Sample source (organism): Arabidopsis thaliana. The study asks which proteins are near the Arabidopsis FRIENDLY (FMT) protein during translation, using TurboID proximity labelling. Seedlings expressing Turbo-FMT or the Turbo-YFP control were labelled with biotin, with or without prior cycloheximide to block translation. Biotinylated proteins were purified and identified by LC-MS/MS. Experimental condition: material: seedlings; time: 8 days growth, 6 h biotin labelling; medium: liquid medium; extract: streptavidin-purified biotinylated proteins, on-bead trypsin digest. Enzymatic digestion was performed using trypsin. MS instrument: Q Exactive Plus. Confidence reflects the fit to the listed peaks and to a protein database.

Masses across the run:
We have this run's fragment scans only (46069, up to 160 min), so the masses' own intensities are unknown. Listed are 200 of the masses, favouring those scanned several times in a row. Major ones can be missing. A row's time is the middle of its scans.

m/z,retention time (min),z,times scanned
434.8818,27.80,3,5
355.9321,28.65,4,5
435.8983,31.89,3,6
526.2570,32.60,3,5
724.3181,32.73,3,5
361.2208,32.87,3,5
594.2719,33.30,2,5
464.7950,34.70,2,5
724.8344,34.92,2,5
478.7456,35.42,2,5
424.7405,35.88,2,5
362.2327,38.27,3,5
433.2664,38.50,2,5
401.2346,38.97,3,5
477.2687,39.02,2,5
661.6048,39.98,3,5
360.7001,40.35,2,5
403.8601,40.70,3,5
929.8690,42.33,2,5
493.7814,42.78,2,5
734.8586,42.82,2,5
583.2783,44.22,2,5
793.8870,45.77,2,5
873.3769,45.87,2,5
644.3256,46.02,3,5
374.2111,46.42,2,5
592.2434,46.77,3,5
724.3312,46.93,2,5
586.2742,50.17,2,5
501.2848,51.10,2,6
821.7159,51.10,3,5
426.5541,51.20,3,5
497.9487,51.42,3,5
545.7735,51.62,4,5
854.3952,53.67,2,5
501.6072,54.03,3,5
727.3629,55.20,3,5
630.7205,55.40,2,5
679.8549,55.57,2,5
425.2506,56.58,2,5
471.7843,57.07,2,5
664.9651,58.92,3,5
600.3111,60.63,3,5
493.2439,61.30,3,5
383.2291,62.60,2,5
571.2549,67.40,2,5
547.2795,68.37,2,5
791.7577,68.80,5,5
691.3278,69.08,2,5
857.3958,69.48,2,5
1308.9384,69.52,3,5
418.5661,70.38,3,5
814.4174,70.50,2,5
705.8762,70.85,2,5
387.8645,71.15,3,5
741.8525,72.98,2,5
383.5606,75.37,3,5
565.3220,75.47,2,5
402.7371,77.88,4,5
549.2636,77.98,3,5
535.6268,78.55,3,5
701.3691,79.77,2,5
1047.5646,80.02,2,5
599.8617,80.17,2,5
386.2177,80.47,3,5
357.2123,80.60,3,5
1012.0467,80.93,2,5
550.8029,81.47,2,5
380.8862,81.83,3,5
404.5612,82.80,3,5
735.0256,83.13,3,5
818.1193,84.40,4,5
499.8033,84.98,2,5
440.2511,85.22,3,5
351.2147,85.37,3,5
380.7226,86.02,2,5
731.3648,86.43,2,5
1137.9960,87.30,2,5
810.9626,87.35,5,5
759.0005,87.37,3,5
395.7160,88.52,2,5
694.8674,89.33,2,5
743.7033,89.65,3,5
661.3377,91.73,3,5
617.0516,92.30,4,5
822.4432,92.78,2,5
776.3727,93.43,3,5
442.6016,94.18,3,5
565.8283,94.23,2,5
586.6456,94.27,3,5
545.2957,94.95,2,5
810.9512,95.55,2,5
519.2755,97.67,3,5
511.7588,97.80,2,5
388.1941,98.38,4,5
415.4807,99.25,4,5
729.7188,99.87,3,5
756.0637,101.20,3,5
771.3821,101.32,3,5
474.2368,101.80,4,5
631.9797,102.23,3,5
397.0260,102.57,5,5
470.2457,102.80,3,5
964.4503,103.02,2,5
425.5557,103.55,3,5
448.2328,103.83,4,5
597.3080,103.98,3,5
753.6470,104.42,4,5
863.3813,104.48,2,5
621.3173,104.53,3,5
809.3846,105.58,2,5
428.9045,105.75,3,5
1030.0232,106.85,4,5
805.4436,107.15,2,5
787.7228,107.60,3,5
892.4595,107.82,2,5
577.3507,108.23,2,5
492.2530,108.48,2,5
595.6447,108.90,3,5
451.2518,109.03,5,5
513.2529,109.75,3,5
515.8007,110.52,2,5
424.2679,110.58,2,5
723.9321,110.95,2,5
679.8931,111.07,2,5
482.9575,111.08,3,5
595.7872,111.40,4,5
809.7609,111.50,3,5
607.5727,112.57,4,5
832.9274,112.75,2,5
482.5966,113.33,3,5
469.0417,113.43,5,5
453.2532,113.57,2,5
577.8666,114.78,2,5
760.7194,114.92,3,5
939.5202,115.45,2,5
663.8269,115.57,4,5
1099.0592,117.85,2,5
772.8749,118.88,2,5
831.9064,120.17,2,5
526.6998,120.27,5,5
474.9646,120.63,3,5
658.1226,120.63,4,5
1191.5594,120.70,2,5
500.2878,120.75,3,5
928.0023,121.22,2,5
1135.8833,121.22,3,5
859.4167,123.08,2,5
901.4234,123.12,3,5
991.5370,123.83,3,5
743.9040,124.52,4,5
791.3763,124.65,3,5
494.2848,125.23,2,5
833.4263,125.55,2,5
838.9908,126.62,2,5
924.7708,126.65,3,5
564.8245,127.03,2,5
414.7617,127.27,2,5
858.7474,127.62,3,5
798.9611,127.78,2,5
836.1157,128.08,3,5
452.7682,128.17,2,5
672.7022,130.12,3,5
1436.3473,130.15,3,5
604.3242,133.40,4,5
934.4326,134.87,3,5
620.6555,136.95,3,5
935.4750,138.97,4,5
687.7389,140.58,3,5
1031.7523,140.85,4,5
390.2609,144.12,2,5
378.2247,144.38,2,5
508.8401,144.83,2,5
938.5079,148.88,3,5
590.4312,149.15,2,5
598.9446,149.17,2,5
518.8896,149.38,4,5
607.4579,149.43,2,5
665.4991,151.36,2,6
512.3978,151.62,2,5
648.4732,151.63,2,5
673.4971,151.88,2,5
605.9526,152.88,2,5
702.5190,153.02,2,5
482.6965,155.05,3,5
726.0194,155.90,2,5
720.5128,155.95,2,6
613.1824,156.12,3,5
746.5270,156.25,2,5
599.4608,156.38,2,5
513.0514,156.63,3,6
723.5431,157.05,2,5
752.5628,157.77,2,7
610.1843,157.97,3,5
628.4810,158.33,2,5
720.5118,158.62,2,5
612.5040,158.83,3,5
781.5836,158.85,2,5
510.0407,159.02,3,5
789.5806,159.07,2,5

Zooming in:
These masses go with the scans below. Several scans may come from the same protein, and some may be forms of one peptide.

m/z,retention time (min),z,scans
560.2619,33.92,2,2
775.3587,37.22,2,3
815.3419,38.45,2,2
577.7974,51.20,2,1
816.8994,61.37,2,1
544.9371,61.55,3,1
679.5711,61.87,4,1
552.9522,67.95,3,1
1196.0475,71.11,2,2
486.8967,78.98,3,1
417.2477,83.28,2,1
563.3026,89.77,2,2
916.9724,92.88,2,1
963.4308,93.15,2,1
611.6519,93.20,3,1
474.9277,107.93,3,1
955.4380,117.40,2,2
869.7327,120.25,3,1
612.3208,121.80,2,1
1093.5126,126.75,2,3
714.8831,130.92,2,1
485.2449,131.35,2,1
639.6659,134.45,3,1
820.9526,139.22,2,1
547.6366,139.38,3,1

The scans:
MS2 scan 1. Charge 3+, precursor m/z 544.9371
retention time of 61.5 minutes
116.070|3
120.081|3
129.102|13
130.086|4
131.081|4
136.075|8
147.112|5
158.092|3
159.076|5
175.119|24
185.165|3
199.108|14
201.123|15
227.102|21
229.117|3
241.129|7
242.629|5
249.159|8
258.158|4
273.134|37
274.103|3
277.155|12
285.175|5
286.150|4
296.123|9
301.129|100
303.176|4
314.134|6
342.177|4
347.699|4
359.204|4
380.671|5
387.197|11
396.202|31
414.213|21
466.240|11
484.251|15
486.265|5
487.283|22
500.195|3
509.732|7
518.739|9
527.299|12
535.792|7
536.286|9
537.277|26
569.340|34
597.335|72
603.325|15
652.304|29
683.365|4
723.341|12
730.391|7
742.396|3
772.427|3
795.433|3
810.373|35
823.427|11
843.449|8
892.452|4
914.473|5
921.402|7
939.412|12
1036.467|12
ID: TREPLPESADAYQR (confident)
Protein: SNAP25 homologous protein SNAP33 (SNAP33, Q9S7P9)
Fragment ions: 175.119 y1+, 303.176 y2+, 466.240 y3+, 537.277 y4+, 652.304 y5+, 723.341 y6+, 810.373 y7+, 939.412 y8+, 1036.467 y9+, 518.739 y9++, 258.158 b2+, 387.197 b3+, 484.251 b4+, 242.629 b4++, 597.335 b5+, 347.699 b6++, 823.427 b7+, 158.092 y1-NH3+, 286.150 y2-NH3+, 921.402 y8-H2O+, 509.732 y9-H2O++, 241.129 b2-NH3+, 892.452 b8-H2O+, 359.204 a3+, 569.340 a5+, 795.433 a7+, 131.081 internal-SA-CO, 159.076 internal-SA, 199.108 internal-EP-CO, 227.102 internal-EP, 274.103 internal-SAD, 296.123 internal-PES-H2O, 314.134 internal-PES, 500.195 internal-PESAD, 136.075 immonium Y

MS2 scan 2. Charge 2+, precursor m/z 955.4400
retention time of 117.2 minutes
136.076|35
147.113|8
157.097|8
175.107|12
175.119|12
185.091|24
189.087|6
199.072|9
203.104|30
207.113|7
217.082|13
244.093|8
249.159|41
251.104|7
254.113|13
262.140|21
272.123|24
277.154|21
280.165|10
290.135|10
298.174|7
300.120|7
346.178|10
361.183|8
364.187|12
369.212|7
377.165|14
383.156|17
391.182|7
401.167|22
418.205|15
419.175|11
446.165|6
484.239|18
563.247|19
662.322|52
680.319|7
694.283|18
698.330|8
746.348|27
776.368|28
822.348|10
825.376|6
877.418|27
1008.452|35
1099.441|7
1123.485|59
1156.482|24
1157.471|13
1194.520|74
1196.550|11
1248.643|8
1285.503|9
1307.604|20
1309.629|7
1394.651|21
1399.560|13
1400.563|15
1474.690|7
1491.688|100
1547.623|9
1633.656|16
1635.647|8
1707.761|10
ID: TTSEPSLADMTNPFGGER (probable)
Protein: SNAP25 homologous protein SNAP33 (SNAP33, Q9S7P9)
Fragment ions: 175.119 y1+, 361.183 y3+, 418.205 y4+, 662.322 y6+, 776.368 y7+, 877.418 y8+, 1008.452 y9+, 1123.485 y10+, 1194.520 y11+, 1307.604 y12+, 1394.651 y13+, 1491.688 y14+, 746.348 y14++, 1707.761 y16+, 203.104 b2+, 290.135 b3+, 419.175 b4+, 185.091 b2-H2O+, 272.123 b3-H2O+, 401.167 b4-H2O+, 698.330 b7-H2O+, 175.107 a2+, 262.140 a3+, 391.182 a4+, 189.087 internal-TS, 199.072 internal-SE-H2O, 217.082 internal-SE, 244.093 internal-GGE, 280.165 internal-PSL-H2O, 298.174 internal-PSL, 369.212 internal-PSLA, 484.239 internal-PSLAD

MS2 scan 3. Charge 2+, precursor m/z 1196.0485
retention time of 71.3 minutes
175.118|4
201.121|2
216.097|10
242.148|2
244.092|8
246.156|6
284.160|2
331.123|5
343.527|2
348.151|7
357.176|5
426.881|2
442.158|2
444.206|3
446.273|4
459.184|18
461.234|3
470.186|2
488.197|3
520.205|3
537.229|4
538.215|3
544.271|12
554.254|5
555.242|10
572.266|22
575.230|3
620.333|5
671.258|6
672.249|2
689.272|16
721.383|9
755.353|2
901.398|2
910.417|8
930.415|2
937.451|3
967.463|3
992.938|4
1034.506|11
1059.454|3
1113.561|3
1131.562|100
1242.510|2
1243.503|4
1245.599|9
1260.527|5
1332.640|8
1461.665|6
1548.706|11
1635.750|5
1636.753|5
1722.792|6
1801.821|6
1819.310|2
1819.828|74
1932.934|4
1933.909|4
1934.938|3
ID: SQDQLPSSSESNPPSETSSSLAR (confident)
Protein: Serine aminopeptidase S33 domain-containing protein (Q9LUH4)
Fragment ions: 175.118 y1+, 246.156 y2+, 446.273 y4+, 620.333 y6+, 721.383 y7+, 937.451 y9+, 1034.506 y10+, 1131.562 y11+, 1245.599 y12+, 1332.640 y13+, 1461.665 y14+, 1548.706 y15+, 1635.750 y16+, 1722.792 y17+, 1819.828 y18+, 910.417 y18++, 1932.934 y19+, 216.097 b2+, 331.123 b3+, 459.184 b4+, 572.266 b5+, 930.415 b9+, 1059.454 b10+, 1260.527 b12+, 1113.561 y11-H2O+, 1801.821 y18-H2O+, 901.398 y18-H2O++, 442.158 b4-NH3+, 554.254 b5-H2O+, 555.242 b5-NH3+, 1242.510 b12-H2O+, 1243.503 b12-NH3+, 544.271 a5+, 201.121 internal-SL, 242.148 internal-QL, 244.092 internal-QD, 357.176 internal-DQL, 488.197 internal-PSSSE, 575.230 internal-PSSSES, 1636.753 y16+ isotope

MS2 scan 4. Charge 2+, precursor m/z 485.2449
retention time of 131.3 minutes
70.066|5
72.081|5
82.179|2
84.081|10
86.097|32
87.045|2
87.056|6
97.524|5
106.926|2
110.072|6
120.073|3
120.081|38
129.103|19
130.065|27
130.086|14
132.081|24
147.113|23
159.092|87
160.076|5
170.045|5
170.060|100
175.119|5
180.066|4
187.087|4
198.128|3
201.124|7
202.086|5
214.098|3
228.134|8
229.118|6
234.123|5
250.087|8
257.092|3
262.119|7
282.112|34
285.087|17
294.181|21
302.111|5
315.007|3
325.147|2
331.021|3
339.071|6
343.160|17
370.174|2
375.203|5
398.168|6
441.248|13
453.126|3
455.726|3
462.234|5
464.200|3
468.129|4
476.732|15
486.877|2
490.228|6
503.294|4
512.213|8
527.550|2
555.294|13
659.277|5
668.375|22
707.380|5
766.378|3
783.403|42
ID: WDLNFFK (confident)
Protein: Serine aminopeptidase S33 domain-containing protein (Q9LUH4)
Fragment ions: 147.113 y1+, 294.181 y2+, 441.248 y3+, 555.294 y4+, 668.375 y5+, 783.403 y6+, 302.111 b2+, 129.103 y1-H2O+, 130.086 y1-NH3+, 766.378 y6-NH3+, 512.213 b4-NH3+, 659.277 b5-NH3+, 476.732 parent-NH3++, 201.124 internal-DL-CO, 228.134 internal-LN, 229.118 internal-DL, 234.123 internal-NF-CO, 262.119 internal-NF, 343.160 internal-DLN, 375.203 internal-LNF, 490.228 internal-DLNF, 84.081 immonium K-NH3, 86.097 immonium L/I, 87.056 immonium N, 120.081 immonium F, 159.092 immonium W

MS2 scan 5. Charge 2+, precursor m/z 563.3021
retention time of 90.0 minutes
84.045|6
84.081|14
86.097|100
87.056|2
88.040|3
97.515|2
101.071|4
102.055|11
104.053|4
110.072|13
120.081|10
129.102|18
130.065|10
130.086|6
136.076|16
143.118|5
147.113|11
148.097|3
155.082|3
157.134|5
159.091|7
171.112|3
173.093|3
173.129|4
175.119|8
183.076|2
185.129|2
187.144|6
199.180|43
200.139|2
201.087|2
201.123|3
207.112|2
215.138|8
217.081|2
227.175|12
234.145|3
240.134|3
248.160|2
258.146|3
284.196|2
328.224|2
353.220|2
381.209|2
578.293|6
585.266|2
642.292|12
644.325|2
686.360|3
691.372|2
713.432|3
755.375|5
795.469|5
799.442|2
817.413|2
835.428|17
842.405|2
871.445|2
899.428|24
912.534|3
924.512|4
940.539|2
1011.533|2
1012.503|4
ID: LLGSLGGM[Oxidation]FSK (confident)
Protein: SNAP25 homologous protein SNAP33 (SNAP33, Q9S7P9)
Fragment ions: 147.113 y1+, 234.145 y2+, 381.209 y3+, 585.266 y5+, 642.292 y6+, 755.375 y7+, 842.405 y8+, 899.428 y9+, 1012.503 y10+, 227.175 b2+, 284.196 b3+, 129.102 y1-H2O+, 130.086 y1-NH3+, 578.293 y6-CH4SO+, 691.372 y7-CH4SO+, 835.428 y9-CH4SO+, 353.220 b4-H2O+, 199.180 a2+, 143.118 internal-LG-CO, 171.112 internal-LG, 173.129 internal-SL-CO, 201.123 internal-SL, 240.134 internal-LGS-H2O, 258.146 internal-LGS, 84.081 immonium K-NH3, 86.097 immonium L/I, 104.053 immonium M, 120.081 immonium F

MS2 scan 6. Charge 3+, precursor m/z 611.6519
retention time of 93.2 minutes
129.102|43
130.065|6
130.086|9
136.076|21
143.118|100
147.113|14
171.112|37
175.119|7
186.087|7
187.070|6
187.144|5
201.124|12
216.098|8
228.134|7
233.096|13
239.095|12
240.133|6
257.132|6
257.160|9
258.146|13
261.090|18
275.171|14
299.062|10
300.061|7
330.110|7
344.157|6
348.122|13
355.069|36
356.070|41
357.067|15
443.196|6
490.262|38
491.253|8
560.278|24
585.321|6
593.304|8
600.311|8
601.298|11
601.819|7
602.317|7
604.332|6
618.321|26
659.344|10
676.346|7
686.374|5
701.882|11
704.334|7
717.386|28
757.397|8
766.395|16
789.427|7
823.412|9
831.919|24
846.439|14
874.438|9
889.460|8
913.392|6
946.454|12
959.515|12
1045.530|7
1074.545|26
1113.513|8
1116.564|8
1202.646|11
ID: AVMESLKDLEVQSQQK (confident)
Protein: Serine aminopeptidase S33 domain-containing protein (Q9LUH4)
Fragment ions: 147.113 y1+, 275.171 y2+, 490.262 y4+, 618.321 y5+, 717.386 y6+, 846.439 y7+, 959.515 y8+, 1074.545 y9+, 1202.646 y10+, 601.819 y10++, 701.882 y12++, 766.395 y13++, 831.919 y14++, 171.112 b2+, 874.438 b8+, 1116.564 b10+, 129.102 y1-H2O+, 130.086 y1-NH3+, 257.160 y2-H2O+, 258.146 y2-NH3+, 600.311 y5-H2O+, 601.298 y5-NH3+, 593.304 y10-NH3++, 757.397 y13-H2O++, 823.412 y14-NH3++, 143.118 a2+, 201.124 internal-SL, 216.098 internal-QS, 228.134 internal-VQ, 233.096 internal-ME-CO, 261.090 internal-ME, 330.110 internal-MES-H2O, 344.157 internal-QSQ, 348.122 internal-MES, 602.317 y10++ isotope

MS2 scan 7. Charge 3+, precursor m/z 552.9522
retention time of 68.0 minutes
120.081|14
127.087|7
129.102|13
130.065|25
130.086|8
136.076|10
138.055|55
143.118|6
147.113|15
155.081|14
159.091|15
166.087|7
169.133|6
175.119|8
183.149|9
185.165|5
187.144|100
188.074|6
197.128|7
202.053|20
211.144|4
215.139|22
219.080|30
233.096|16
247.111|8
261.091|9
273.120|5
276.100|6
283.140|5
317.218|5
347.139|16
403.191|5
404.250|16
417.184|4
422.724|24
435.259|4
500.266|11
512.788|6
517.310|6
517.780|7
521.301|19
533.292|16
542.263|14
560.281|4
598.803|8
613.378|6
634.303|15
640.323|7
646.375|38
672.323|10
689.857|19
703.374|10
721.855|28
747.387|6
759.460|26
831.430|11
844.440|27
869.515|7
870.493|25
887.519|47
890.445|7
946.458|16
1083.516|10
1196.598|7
ID: TLVM[Oxidation]LHDQGEQITR (confident)
Protein: SNAP25 homologous protein SNAP33 (SNAP33, Q9S7P9)
Fragment ions: 175.119 y1+, 517.310 y4+, 703.374 y6+, 831.430 y7+, 946.458 y8+, 1083.516 y9+, 542.263 y9++, 1196.598 y10+, 598.803 y10++, 672.323 y11++, 721.855 y12++, 215.139 b2+, 640.323 y11-CH4SO++, 689.857 y12-CH4SO++, 197.128 b2-H2O+, 187.144 a2+
Probable co-eluting peptide: AM[Oxidation]QLLESGLK, charge 2, m/z 553.30; its peaks: 147.113 y1+, 219.080 b2+, 317.218 y3+, 347.139 b3+, 404.250 y4+, 533.292 y5+, 646.375 y6+, 759.460 y7+, 887.519 y8+

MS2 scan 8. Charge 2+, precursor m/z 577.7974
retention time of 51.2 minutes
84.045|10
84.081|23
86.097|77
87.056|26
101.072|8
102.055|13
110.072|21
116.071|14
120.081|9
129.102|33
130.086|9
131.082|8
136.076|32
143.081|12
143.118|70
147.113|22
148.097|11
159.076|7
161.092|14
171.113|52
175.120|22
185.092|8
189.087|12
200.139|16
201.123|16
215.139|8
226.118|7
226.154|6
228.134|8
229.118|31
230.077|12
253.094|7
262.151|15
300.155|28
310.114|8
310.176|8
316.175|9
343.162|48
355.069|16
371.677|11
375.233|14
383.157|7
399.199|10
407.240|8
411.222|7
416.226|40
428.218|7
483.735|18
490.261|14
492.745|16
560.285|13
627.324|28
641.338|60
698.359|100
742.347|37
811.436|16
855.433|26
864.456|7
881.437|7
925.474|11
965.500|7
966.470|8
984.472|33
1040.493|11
ID: AVEIDHDLSR (probable)
Protein: SNAP25 homologous protein SNAP33 (SNAP33, Q9S7P9)
Fragment ions: 175.120 y1+, 262.151 y2+, 375.233 y3+, 490.261 y4+, 627.324 y5+, 742.347 y6+, 371.677 y6++, 855.433 y7+, 428.218 y7++, 984.472 y8+, 492.745 y8++, 171.113 b2+, 300.155 b3+, 966.470 y8-H2O+, 483.735 y8-H2O++, 143.118 a2+, 84.045 immonium E-H2O, 86.097 immonium L/I, 102.055 immonium E, 110.072 immonium H

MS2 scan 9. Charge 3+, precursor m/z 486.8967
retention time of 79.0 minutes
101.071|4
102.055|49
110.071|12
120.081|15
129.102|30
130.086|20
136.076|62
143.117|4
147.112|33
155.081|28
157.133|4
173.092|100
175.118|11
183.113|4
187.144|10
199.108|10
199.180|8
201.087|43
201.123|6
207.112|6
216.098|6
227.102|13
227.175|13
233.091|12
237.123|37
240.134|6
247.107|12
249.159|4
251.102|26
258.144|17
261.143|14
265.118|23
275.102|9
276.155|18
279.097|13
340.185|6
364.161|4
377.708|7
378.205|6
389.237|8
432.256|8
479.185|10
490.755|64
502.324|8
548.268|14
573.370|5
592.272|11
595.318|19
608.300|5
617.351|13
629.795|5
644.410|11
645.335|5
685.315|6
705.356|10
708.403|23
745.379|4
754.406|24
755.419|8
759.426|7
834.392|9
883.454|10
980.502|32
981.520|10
ID: AEYDPEHDLLEK (confident)
Protein: Serine aminopeptidase S33 domain-containing protein (Q9LUH4)
Fragment ions: 147.112 y1+, 276.155 y2+, 389.237 y3+, 502.324 y4+, 617.351 y5+, 754.406 y6+, 377.708 y6++, 883.454 y7+, 980.502 y8+, 490.755 y8++, 548.268 y9++, 629.795 y10++, 201.087 b2+, 479.185 b4+, 592.272 b10++, 129.102 y1-H2O+, 130.086 y1-NH3+, 258.144 y2-H2O+, 685.315 y11-H2O++, 173.092 a2+, 199.108 internal-PE-CO, 199.180 internal-LL-CO, 227.102 internal-PE, 227.175 internal-LL, 251.102 internal-YD-CO, 279.097 internal-YD, 364.161 internal-PEH, 705.356 internal-PEHDLL, 102.055 immonium E, 110.071 immonium H, 136.076 immonium Y

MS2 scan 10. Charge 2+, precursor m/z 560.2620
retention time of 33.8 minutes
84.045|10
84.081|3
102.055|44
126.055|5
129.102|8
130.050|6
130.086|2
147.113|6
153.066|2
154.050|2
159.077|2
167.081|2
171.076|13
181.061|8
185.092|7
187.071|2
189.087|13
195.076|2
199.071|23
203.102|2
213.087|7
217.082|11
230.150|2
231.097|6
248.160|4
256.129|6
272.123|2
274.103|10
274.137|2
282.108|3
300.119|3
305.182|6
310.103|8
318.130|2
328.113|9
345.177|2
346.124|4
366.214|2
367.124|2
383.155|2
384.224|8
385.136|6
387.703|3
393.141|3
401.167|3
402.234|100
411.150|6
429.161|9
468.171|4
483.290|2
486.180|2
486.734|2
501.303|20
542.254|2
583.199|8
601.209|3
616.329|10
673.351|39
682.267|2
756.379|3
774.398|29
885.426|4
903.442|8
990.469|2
ID: ESETGDVPGTK (confident)
Protein: Serine aminopeptidase S33 domain-containing protein (Q9LUH4)
Fragment ions: 147.113 y1+, 248.160 y2+, 305.182 y3+, 402.234 y4+, 501.303 y5+, 616.329 y6+, 673.351 y7+, 774.398 y8+, 387.703 y8++, 903.442 y9+, 990.469 y10+, 217.082 b2+, 346.124 b3+, 129.102 y1-H2O+, 130.086 y1-NH3+, 230.150 y2-H2O+, 384.224 y4-H2O+, 483.290 y5-H2O+, 885.426 y9-H2O+, 486.734 y10-H2O++, 199.071 b2-H2O+, 328.113 b3-H2O+, 429.161 b4-H2O+, 486.180 b5-H2O+, 601.209 b6-H2O+, 102.055 a1+, 189.087 a2+, 318.130 a3+, 159.077 internal-TG, 203.102 internal-ET-CO, 213.087 internal-ET-H2O, 231.097 internal-ET, 256.129 internal-PGT, 272.123 internal-GDV, 274.103 internal-TGD, 84.045 immonium E-H2O, 84.081 immonium K-NH3

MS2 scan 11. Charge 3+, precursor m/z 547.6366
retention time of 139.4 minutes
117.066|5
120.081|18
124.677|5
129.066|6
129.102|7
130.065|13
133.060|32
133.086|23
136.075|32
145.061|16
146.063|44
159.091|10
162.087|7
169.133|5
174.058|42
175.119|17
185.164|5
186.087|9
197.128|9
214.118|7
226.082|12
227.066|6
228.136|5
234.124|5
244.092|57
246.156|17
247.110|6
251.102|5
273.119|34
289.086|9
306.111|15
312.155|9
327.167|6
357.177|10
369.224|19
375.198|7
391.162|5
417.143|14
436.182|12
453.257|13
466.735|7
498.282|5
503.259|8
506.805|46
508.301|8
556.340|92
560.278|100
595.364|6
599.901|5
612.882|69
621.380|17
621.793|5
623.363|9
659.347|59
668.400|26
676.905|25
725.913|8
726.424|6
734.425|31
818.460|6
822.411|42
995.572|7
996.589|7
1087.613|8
ID: [Acetyl]-MDQLVNFIIRPPR (confident)
Protein: Serine aminopeptidase S33 domain-containing protein (Q9LUH4)
Fragment ions: 175.119 y1+, 369.224 y3+, 506.805 y8++, 556.340 y9++, 612.882 y10++, 676.905 y11++, 734.425 y12++, 174.058 b1+, 289.086 b2+, 417.143 b3+, 508.301 y4-NH3+, 621.380 y5-NH3+, 995.572 y8-NH3+, 668.400 y11-NH3++, 725.913 y12-NH3++, 146.063 a1+, 214.118 internal-VN, 244.092 internal-DQ, 357.177 internal-DQL, 120.081 immonium F

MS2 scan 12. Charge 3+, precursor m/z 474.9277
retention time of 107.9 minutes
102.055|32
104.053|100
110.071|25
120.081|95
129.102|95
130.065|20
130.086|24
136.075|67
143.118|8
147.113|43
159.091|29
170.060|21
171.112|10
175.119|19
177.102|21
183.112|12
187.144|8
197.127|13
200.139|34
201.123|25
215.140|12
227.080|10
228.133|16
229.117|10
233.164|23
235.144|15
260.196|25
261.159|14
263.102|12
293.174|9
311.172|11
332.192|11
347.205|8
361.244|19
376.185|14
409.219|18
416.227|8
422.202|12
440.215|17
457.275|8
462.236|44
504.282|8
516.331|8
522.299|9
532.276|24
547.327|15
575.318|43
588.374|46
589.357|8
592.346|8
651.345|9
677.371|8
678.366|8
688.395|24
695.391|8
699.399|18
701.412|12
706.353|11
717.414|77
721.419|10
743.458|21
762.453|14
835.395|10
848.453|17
ID: AKFDIMELNTIK (confident)
Protein: Serine aminopeptidase S33 domain-containing protein (Q9LUH4)
Fragment ions: 147.113 y1+, 260.196 y2+, 361.244 y3+, 588.374 y5+, 717.414 y6+, 848.453 y7+, 200.139 b2+, 347.205 b3+, 462.236 b4+, 575.318 b5+, 706.353 b6+, 835.395 b7+, 129.102 y1-H2O+, 130.086 y1-NH3+, 457.275 y4-H2O+, 699.399 y6-H2O+, 183.112 b2-NH3+, 547.327 a5+, 678.366 a6+, 187.144 internal-TI-CO, 197.127 internal-TI-H2O, 201.123 internal-DI-CO, 215.140 internal-TI, 228.133 internal-LN, 229.117 internal-DI, 263.102 internal-FD, 376.185 internal-FDI, 504.282 internal-KFDI, 102.055 immonium E, 104.053 immonium M, 120.081 immonium F

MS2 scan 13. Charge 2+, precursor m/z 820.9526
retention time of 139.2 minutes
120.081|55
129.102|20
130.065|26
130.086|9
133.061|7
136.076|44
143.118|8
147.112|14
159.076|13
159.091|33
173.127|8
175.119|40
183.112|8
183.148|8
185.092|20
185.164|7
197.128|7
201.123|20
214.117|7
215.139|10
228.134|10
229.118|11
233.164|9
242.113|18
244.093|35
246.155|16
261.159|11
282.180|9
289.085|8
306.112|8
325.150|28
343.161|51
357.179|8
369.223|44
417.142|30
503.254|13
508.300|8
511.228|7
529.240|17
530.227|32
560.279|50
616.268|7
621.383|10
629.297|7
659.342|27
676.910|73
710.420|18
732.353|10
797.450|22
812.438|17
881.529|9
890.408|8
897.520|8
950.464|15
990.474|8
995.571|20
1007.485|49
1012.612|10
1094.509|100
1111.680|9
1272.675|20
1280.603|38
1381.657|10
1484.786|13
The same neutral mass as scan 11, in a different charge state and at about the same time. Shared peaks include scan 11's b2+, b3+, y1+, y3+ and y11++.
ID: [Acetyl]-MDQLVNFIIRPPR (confident)
Protein: Serine aminopeptidase S33 domain-containing protein (Q9LUH4)
Fragment ions: 175.119 y1+, 369.223 y3+, 1012.612 y8+, 1111.680 y9+, 676.910 y11++, 289.085 b2+, 417.142 b3+, 530.227 b4+, 629.297 b5+, 890.408 b7+, 1272.675 b10+, 508.300 y4-NH3+, 621.383 y5-NH3+, 881.529 y7-NH3+, 995.571 y8-NH3+, 812.438 parent-NH3++, 357.179 internal-DQL, 120.081 immonium F

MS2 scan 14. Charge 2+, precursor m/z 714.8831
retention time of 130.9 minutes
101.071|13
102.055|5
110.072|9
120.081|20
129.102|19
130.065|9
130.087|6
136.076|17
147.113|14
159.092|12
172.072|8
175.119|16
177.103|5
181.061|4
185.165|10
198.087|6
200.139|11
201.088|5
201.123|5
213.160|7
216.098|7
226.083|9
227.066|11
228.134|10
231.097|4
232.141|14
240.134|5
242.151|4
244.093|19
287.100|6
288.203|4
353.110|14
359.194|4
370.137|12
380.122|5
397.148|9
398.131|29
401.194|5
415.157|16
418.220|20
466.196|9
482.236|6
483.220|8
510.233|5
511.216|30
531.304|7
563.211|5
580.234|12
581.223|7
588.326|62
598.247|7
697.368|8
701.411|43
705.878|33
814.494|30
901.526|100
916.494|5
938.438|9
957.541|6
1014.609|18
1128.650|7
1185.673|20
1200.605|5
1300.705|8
ID: QDGNISLIGLWGR (confident)
Protein: Serine aminopeptidase S33 domain-containing protein (Q9LUH4)
Fragment ions: 175.119 y1+, 232.141 y2+, 418.220 y3+, 531.304 y4+, 588.326 y5+, 701.411 y6+, 814.494 y7+, 901.526 y8+, 1014.609 y9+, 1128.650 y10+, 1185.673 y11+, 1300.705 y12+, 244.093 b2+, 415.157 b4+, 401.194 y3-NH3+, 226.083 b2-H2O+, 227.066 b2-NH3+, 397.148 b4-H2O+, 398.131 b4-NH3+, 510.233 b5-H2O+, 511.216 b5-NH3+, 598.247 b6-NH3+, 101.071 a1+, 216.098 a2+, 705.878 parent-H2O++, 172.072 internal-GN, 200.139 internal-NI-CO, 201.123 internal-IS, 228.134 internal-NI, 287.100 internal-DGN, 159.092 immonium W

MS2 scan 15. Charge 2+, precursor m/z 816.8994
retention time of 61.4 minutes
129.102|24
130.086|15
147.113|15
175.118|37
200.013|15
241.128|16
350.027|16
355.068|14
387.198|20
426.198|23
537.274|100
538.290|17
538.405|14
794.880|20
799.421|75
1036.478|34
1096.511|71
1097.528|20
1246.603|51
The same neutral mass as scan 1, at another charge and at about the same time. Shared peaks include that scan's b3+, y1+, y4+ and y9+.
ID: TREPLPESADAYQR (probable)
Protein: SNAP25 homologous protein SNAP33 (SNAP33, Q9S7P9)
Fragment ions: 175.118 y1+, 537.274 y4+, 1036.478 y9+, 1246.603 y11+, 387.198 b3+, 1096.511 b10+, 241.128 b2-NH3+

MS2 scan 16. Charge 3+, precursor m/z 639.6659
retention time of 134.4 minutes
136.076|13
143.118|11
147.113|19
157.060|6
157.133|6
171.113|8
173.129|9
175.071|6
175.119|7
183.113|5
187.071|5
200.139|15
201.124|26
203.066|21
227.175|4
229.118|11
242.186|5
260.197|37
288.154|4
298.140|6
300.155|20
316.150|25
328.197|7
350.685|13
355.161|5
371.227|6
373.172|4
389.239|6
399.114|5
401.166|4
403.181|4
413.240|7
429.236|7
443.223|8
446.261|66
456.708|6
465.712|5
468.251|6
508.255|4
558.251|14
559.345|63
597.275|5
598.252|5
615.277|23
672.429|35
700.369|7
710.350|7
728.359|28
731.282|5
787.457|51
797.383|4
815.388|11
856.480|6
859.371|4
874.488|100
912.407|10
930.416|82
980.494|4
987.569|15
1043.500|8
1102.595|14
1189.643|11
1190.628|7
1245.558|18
ID: AKQDDGLSDLSDILGELK (confident)
Protein: SNAP25 homologous protein SNAP33 (SNAP33, Q9S7P9)
Fragment ions: 147.113 y1+, 260.197 y2+, 389.239 y3+, 446.261 y4+, 559.345 y5+, 672.429 y6+, 787.457 y7+, 874.488 y8+, 987.569 y9+, 1102.595 y10+, 200.139 b2+, 328.197 b3+, 443.223 b4+, 558.251 b5+, 615.277 b6+, 728.359 b7+, 815.388 b8+, 930.416 b9+, 465.712 b9++, 1043.500 b10+, 1245.558 b12+, 242.186 y2-H2O+, 371.227 y3-H2O+, 429.236 y4-NH3+, 856.480 y8-H2O+, 183.113 b2-NH3+, 598.252 b6-NH3+, 710.350 b7-H2O+, 797.383 b8-H2O+, 912.407 b9-H2O+, 456.708 b9-H2O++, 143.118 internal-GL-CO, 171.113 internal-GL, 173.129 internal-LS-CO, 175.071 internal-SD-CO, 187.071 internal-GE, 201.124 internal-LS, 203.066 internal-SD, 227.175 internal-IL, 229.118 internal-DL, 298.140 internal-LSD-H2O, 300.155 internal-LGE, 316.150 internal-LSD, 373.172 internal-DGLS, 401.166 internal-DDGL, 403.181 internal-SDLS, 413.240 internal-ILGE

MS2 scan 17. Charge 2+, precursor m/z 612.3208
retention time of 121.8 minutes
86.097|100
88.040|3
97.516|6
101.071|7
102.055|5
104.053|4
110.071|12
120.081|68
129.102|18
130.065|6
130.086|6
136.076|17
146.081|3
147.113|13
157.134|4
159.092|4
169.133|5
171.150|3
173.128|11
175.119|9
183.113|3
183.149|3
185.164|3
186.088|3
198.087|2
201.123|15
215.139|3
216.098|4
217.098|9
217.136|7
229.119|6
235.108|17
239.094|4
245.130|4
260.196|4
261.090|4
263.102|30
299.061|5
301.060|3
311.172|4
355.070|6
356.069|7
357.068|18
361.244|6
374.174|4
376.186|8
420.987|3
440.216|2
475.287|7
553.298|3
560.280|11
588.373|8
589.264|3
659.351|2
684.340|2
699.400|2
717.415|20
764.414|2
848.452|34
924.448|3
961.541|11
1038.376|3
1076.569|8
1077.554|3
Relative to scan 12, the neutral mass is about 199.13 Da lighter. Recurring here: scan 12's y1+, y2+, y3+, y5+, y6+ and y7+. Moved by the same mass: scan 12's b4+ to 263.102 (b2+ here), b5+ to 376.186 (b3+ here).
ID: FDIMELNTIK (confident)
Protein: Serine aminopeptidase S33 domain-containing protein (Q9LUH4)
Fragment ions: 147.113 y1+, 260.196 y2+, 361.244 y3+, 475.287 y4+, 588.373 y5+, 717.415 y6+, 848.452 y7+, 961.541 y8+, 1076.569 y9+, 263.102 b2+, 376.186 b3+, 129.102 y1-H2O+, 130.086 y1-NH3+, 699.400 y6-H2O+, 235.108 a2+, 198.087 internal-NT-H2O, 201.123 internal-DI-CO, 215.139 internal-TI, 216.098 internal-NT, 217.136 internal-IM-CO, 229.119 internal-DI, 245.130 internal-IM, 261.090 internal-ME, 374.174 internal-IME, 86.097 immonium L/I, 88.040 immonium D, 102.055 immonium E, 104.053 immonium M, 120.081 immonium F

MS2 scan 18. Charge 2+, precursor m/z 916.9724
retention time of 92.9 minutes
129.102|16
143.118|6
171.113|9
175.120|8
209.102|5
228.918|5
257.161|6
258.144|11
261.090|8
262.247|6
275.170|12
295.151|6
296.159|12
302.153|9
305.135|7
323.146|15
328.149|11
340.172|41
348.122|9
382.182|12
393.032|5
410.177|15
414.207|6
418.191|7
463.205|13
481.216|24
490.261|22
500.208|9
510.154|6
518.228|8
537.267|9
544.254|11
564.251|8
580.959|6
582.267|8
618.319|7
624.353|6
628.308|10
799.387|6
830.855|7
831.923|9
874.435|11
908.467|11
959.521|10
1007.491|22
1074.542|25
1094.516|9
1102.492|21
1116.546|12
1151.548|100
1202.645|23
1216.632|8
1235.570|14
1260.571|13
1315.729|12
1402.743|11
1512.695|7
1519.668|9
Same neutral mass as scan 6, at another charge and at about the same time. Shared peaks include that scan's b10+, y2+, y4+, y5+, y8+, y9+, y10+ and y14++.
ID: AVMESLKDLEVQSQQK (confident)
Protein: Serine aminopeptidase S33 domain-containing protein (Q9LUH4)
Fragment ions: 275.170 y2+, 490.261 y4+, 618.319 y5+, 959.521 y8+, 1074.542 y9+, 1202.645 y10+, 1315.729 y11+, 1402.743 y12+, 831.923 y14++, 171.113 b2+, 302.153 b3+, 518.228 b5+, 874.435 b8+, 1116.546 b10+, 129.102 y1-H2O+, 257.161 y2-H2O+, 258.144 y2-NH3+, 143.118 a2+, 908.467 parent-NH3++, 348.122 internal-MES

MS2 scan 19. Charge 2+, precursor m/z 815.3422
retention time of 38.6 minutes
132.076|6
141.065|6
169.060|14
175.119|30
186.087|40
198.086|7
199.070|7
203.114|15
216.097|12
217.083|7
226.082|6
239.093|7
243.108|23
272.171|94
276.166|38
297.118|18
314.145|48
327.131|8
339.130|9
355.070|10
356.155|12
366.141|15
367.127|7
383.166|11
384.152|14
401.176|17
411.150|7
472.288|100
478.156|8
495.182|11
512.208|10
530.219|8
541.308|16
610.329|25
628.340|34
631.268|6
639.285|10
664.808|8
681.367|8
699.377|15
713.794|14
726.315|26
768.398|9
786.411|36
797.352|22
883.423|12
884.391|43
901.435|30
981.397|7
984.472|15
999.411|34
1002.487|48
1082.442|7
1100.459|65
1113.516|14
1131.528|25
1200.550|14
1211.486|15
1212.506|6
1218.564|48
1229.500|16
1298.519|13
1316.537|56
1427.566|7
ID: ANQSETDSASS[Phospho]PVTR (confident)
Protein: Serine aminopeptidase S33 domain-containing protein (Q9LUH4)
Fragment ions: 175.119 y1+, 276.166 y2+, 472.288 y4+, 639.285 y5+, 726.315 y6+, 797.352 y7+, 884.391 y8+, 999.411 y9+, 1100.459 y10+, 1229.500 y11+, 1316.537 y12+, 186.087 b2+, 314.145 b3+, 401.176 b4+, 530.219 b5+, 631.268 b6+, 541.308 y5-H3PO4+, 628.340 y6-H3PO4+, 699.377 y7-H3PO4+, 786.411 y8-H3PO4+, 901.435 y9-H3PO4+, 981.397 y9-H2O+, 1002.487 y10-H3PO4+, 1082.442 y10-H2O+, 1131.528 y11-H3PO4+, 1211.486 y11-H2O+, 1218.564 y12-H3PO4+, 1298.519 y12-H2O+, 1427.566 y13-NH3+, 713.794 y13-H2O++, 169.060 b2-NH3+, 297.118 b3-NH3+, 383.166 b4-H2O+, 384.152 b4-NH3+, 512.208 b5-H2O+, 198.086 internal-QS-H2O, 199.070 internal-SE-H2O, 216.097 internal-QS, 217.083 internal-SE, 243.108 internal-NQ

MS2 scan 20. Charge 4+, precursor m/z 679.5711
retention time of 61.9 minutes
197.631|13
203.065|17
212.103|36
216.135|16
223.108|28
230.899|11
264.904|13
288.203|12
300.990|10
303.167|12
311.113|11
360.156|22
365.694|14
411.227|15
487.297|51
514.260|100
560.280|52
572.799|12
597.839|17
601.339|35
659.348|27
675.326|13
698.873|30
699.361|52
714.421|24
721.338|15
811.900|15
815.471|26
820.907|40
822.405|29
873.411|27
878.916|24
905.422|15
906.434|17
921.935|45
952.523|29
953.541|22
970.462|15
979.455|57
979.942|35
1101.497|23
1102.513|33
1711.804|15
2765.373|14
ID: SSKPNPFDSDDESDNKHTLNPSKR (confident)
Protein: SNAP25 homologous protein SNAP33 (SNAP33, Q9S7P9)
Fragment ions: 487.297 y4+, 601.339 y5+, 714.421 y6+, 815.471 y7+, 952.523 y8+, 597.839 y10++, 698.873 y12++, 820.907 y14++, 921.935 y16++, 979.455 y17++, 1101.497 y19++, 303.167 b3+, 514.260 b5+, 873.411 b8+, 811.900 y14-H2O++, 675.326 parent-NH3++++, 203.065 internal-DS, 212.103 internal-PN, 216.135 internal-SK, 360.156 internal-PFD

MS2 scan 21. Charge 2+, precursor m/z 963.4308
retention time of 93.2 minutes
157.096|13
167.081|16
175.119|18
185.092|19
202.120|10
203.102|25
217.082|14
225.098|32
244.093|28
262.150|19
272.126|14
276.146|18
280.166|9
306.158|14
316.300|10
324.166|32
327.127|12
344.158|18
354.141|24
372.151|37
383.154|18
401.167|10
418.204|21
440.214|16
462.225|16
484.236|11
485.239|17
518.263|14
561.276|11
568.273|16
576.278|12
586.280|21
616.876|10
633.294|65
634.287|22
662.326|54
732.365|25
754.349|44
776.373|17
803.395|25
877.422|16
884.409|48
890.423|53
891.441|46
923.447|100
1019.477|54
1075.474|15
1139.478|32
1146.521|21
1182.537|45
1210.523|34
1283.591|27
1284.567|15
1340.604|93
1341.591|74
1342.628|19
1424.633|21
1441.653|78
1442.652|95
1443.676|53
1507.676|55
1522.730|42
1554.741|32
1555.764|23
Compared with scan 2, this peptide measures about 15.98 Da heavier. Shared peaks include scan 2's b2+, y1+, y4+, y6+, y7+ and y8+. Moved by the same mass, divided by the ion's charge: scan 2's y10+ to 1139.478, y11+ to 1210.523, y14+ to 1507.676, y14++ to 754.349.
ID: TTSEPSLADM[Oxidation]TNPFGGER (confident)
Protein: SNAP25 homologous protein SNAP33 (SNAP33, Q9S7P9)
Fragment ions: 175.119 y1+, 418.204 y4+, 662.326 y6+, 776.373 y7+, 877.422 y8+, 1139.478 y10+, 1210.523 y11+, 1507.676 y14+, 754.349 y14++, 203.102 b2+, 344.158 y3-NH3+, 1146.521 y11-CH4SO+, 185.092 b2-H2O+, 272.126 b3-H2O+, 401.167 b4-H2O+, 884.409 b9-H2O+, 244.093 internal-GGE

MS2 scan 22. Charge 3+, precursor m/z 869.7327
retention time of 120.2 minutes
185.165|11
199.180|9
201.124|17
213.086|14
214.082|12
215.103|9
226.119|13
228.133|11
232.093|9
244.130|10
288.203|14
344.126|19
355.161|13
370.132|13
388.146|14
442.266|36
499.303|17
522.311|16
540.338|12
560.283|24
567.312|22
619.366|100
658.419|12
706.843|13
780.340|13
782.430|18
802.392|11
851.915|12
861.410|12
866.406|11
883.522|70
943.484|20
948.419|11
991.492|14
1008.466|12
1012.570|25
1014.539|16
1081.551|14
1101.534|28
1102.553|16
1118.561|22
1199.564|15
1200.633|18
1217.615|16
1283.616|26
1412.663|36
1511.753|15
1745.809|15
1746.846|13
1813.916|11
ID: GSSSSPDMISFDLSDGNQYPPHLR (probable)
Protein: Serine aminopeptidase S33 domain-containing protein (Q9LUH4)
Fragment ions: 288.203 y2+, 522.311 y4+, 619.366 y5+, 782.430 y6+, 1081.551 y9+, 1283.616 y11+, 1745.809 y15+, 1101.534 y19++, 232.093 b3+, 214.082 b3-H2O+, 388.146 b5-H2O+, 344.126 internal-PDM

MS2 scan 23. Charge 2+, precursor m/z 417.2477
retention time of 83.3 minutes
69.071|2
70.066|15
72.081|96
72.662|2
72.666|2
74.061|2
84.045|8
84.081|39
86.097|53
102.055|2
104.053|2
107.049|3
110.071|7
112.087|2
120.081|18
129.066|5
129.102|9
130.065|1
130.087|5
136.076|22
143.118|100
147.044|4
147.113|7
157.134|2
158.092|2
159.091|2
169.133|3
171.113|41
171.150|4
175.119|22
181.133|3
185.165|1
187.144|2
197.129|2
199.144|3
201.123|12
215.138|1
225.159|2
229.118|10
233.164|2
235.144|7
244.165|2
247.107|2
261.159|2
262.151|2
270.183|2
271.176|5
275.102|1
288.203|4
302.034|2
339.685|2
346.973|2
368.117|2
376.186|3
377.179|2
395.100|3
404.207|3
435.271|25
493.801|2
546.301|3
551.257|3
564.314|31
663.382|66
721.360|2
ID: AVVEFLR (confident)
Protein: Serine aminopeptidase S33 domain-containing protein (Q9LUH4)
Fragment ions: 175.119 y1+, 288.203 y2+, 435.271 y3+, 564.314 y4+, 663.382 y5+, 171.113 b2+, 270.183 b3+, 158.092 y1-NH3+, 271.176 y2-NH3+, 546.301 y4-H2O+, 143.118 a2+, 171.150 internal-VV-CO, 199.144 internal-VV, 201.123 internal-VE-CO, 229.118 internal-VE, 233.164 internal-FL-CO, 261.159 internal-FL, 376.186 internal-VEF, 72.081 immonium V, 84.045 immonium E-H2O, 86.097 immonium L/I, 102.055 immonium E, 112.087 immonium R-NH3, 120.081 immonium F

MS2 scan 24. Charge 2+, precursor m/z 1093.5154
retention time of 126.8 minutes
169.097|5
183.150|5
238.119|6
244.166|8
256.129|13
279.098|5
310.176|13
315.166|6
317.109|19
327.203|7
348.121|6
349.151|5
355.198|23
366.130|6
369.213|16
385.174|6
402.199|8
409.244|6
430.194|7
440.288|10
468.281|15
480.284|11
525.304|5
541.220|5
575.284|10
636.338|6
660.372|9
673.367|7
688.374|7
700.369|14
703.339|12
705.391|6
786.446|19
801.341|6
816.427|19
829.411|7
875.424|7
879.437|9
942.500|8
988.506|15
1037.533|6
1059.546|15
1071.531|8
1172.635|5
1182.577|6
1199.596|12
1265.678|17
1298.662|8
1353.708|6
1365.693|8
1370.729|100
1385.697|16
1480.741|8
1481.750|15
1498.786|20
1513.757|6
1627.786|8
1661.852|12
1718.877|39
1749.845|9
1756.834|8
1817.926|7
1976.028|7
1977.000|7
ID: DSGGIENQSVQELEGYAVYK (confident)
Protein: SNAP25 homologous protein SNAP33 (SNAP33, Q9S7P9)
Fragment ions: 310.176 y2+, 409.244 y3+, 480.284 y4+, 700.369 y6+, 829.411 y7+, 942.500 y8+, 1071.531 y9+, 1199.596 y10+, 1298.662 y11+, 1385.697 y12+, 1513.757 y13+, 1627.786 y14+, 1756.834 y15+, 317.109 b4+, 430.194 b5+, 801.341 b8+, 1182.577 y10-NH3+, 541.220 b6-H2O+, 402.199 a5+, 315.166 internal-QSV
Probable co-eluting peptide: IPSAVGYQPTLASDLGALQER, charge 2, m/z 1093.57; its peaks: 369.213 b4+, 468.281 b5+, 525.304 b6+, 673.367 y6+, 786.446 y7+, 816.427 b8+, 988.506 y9+, 1059.546 y10+, 1172.635 y11+, 1370.729 y13+, 1498.786 y14+, 1661.852 y15+, 1718.877 y16+

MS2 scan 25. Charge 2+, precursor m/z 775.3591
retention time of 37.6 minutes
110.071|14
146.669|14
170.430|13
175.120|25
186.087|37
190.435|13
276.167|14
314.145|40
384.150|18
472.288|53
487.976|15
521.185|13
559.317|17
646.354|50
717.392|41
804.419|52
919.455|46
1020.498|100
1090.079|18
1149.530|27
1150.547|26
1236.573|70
Relative to scan 19, this peptide measures about 79.97 Da lighter. Shared peaks include scan 19's b2+, b3+, y1+, y2+ and y4+. Shifted by that mass: scan 19's y5+ to 559.317, y6+ to 646.354, y7+ to 717.392, y8+ to 804.419, y9+ to 919.455.
ID: ANQSETDSASSPVTR (confident)
Protein: Serine aminopeptidase S33 domain-containing protein (Q9LUH4)
Fragment ions: 175.120 y1+, 276.167 y2+, 472.288 y4+, 559.317 y5+, 646.354 y6+, 717.392 y7+, 804.419 y8+, 919.455 y9+, 1020.498 y10+, 1149.530 y11+, 1236.573 y12+, 186.087 b2+, 314.145 b3+, 384.150 b4-NH3+

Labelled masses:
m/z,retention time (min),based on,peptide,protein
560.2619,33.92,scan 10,ESETGDVPGTK,Serine aminopeptidase S33 domain-containing protein (Q9LUH4)
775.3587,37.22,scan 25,ANQSETDSASSPVTR,Serine aminopeptidase S33 domain-containing protein (Q9LUH4)
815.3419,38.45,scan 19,ANQSETDSASS[Phospho]PVTR,Serine aminopeptidase S33 domain-containing protein (Q9LUH4)
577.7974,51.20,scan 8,AVEIDHDLSR,SNAP33
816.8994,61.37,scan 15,TREPLPESADAYQR,SNAP33
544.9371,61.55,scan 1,TREPLPESADAYQR,SNAP33
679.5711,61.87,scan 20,SSKPNPFDSDDESDNKHTLNPSKR,SNAP33
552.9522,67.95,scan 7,TLVM[Oxidation]LHDQGEQITR,SNAP33
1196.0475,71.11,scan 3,SQDQLPSSSESNPPSETSSSLAR,Serine aminopeptidase S33 domain-containing protein (Q9LUH4)
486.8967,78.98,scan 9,AEYDPEHDLLEK,Serine aminopeptidase S33 domain-containing protein (Q9LUH4)
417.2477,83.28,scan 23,AVVEFLR,Serine aminopeptidase S33 domain-containing protein (Q9LUH4)
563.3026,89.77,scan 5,LLGSLGGM[Oxidation]FSK,SNAP33
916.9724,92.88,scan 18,AVMESLKDLEVQSQQK,Serine aminopeptidase S33 domain-containing protein (Q9LUH4)
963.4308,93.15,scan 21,TTSEPSLADM[Oxidation]TNPFGGER,SNAP33
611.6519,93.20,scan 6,AVMESLKDLEVQSQQK,Serine aminopeptidase S33 domain-containing protein (Q9LUH4)
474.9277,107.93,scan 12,AKFDIMELNTIK,Serine aminopeptidase S33 domain-containing protein (Q9LUH4)
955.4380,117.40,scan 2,TTSEPSLADMTNPFGGER,SNAP33
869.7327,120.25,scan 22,GSSSSPDMISFDLSDGNQYPPHLR,Serine aminopeptidase S33 domain-containing protein (Q9LUH4)
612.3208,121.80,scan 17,FDIMELNTIK,Serine aminopeptidase S33 domain-containing protein (Q9LUH4)
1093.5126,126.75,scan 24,DSGGIENQSVQELEGYAVYK,SNAP33
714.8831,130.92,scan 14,QDGNISLIGLWGR,Serine aminopeptidase S33 domain-containing protein (Q9LUH4)
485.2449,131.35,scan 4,WDLNFFK,Serine aminopeptidase S33 domain-containing protein (Q9LUH4)
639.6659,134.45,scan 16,AKQDDGLSDLSDILGELK,SNAP33
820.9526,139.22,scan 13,[Acetyl]-MDQLVNFIIRPPR,Serine aminopeptidase S33 domain-containing protein (Q9LUH4)
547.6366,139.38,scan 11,[Acetyl]-MDQLVNFIIRPPR,Serine aminopeptidase S33 domain-containing protein (Q9LUH4)

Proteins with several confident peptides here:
- Scans 1, 2, 5, 7, 8, 15, 16, 20, 21 and 24: 8 peptides of SNAP25 homologous protein SNAP33 (SNAP33, Q9S7P9). These scans cover residues 21-62, 89-108, 133-146, 151-160, 164-174, 220-233 and 239-256 of its 300 residues.
- Scans 3, 4, 6, 9, 10, 11, 12, 13, 14, 17, 18, 19, 22, 23 and 25: 12 peptides of Serine aminopeptidase S33 domain-containing protein (Q9LUH4). These scans cover residues 1-13, 22-33, 128-147, 205-216, 403-426, 459-474, 506-543, 557-567 and 590-596 of its 599 residues.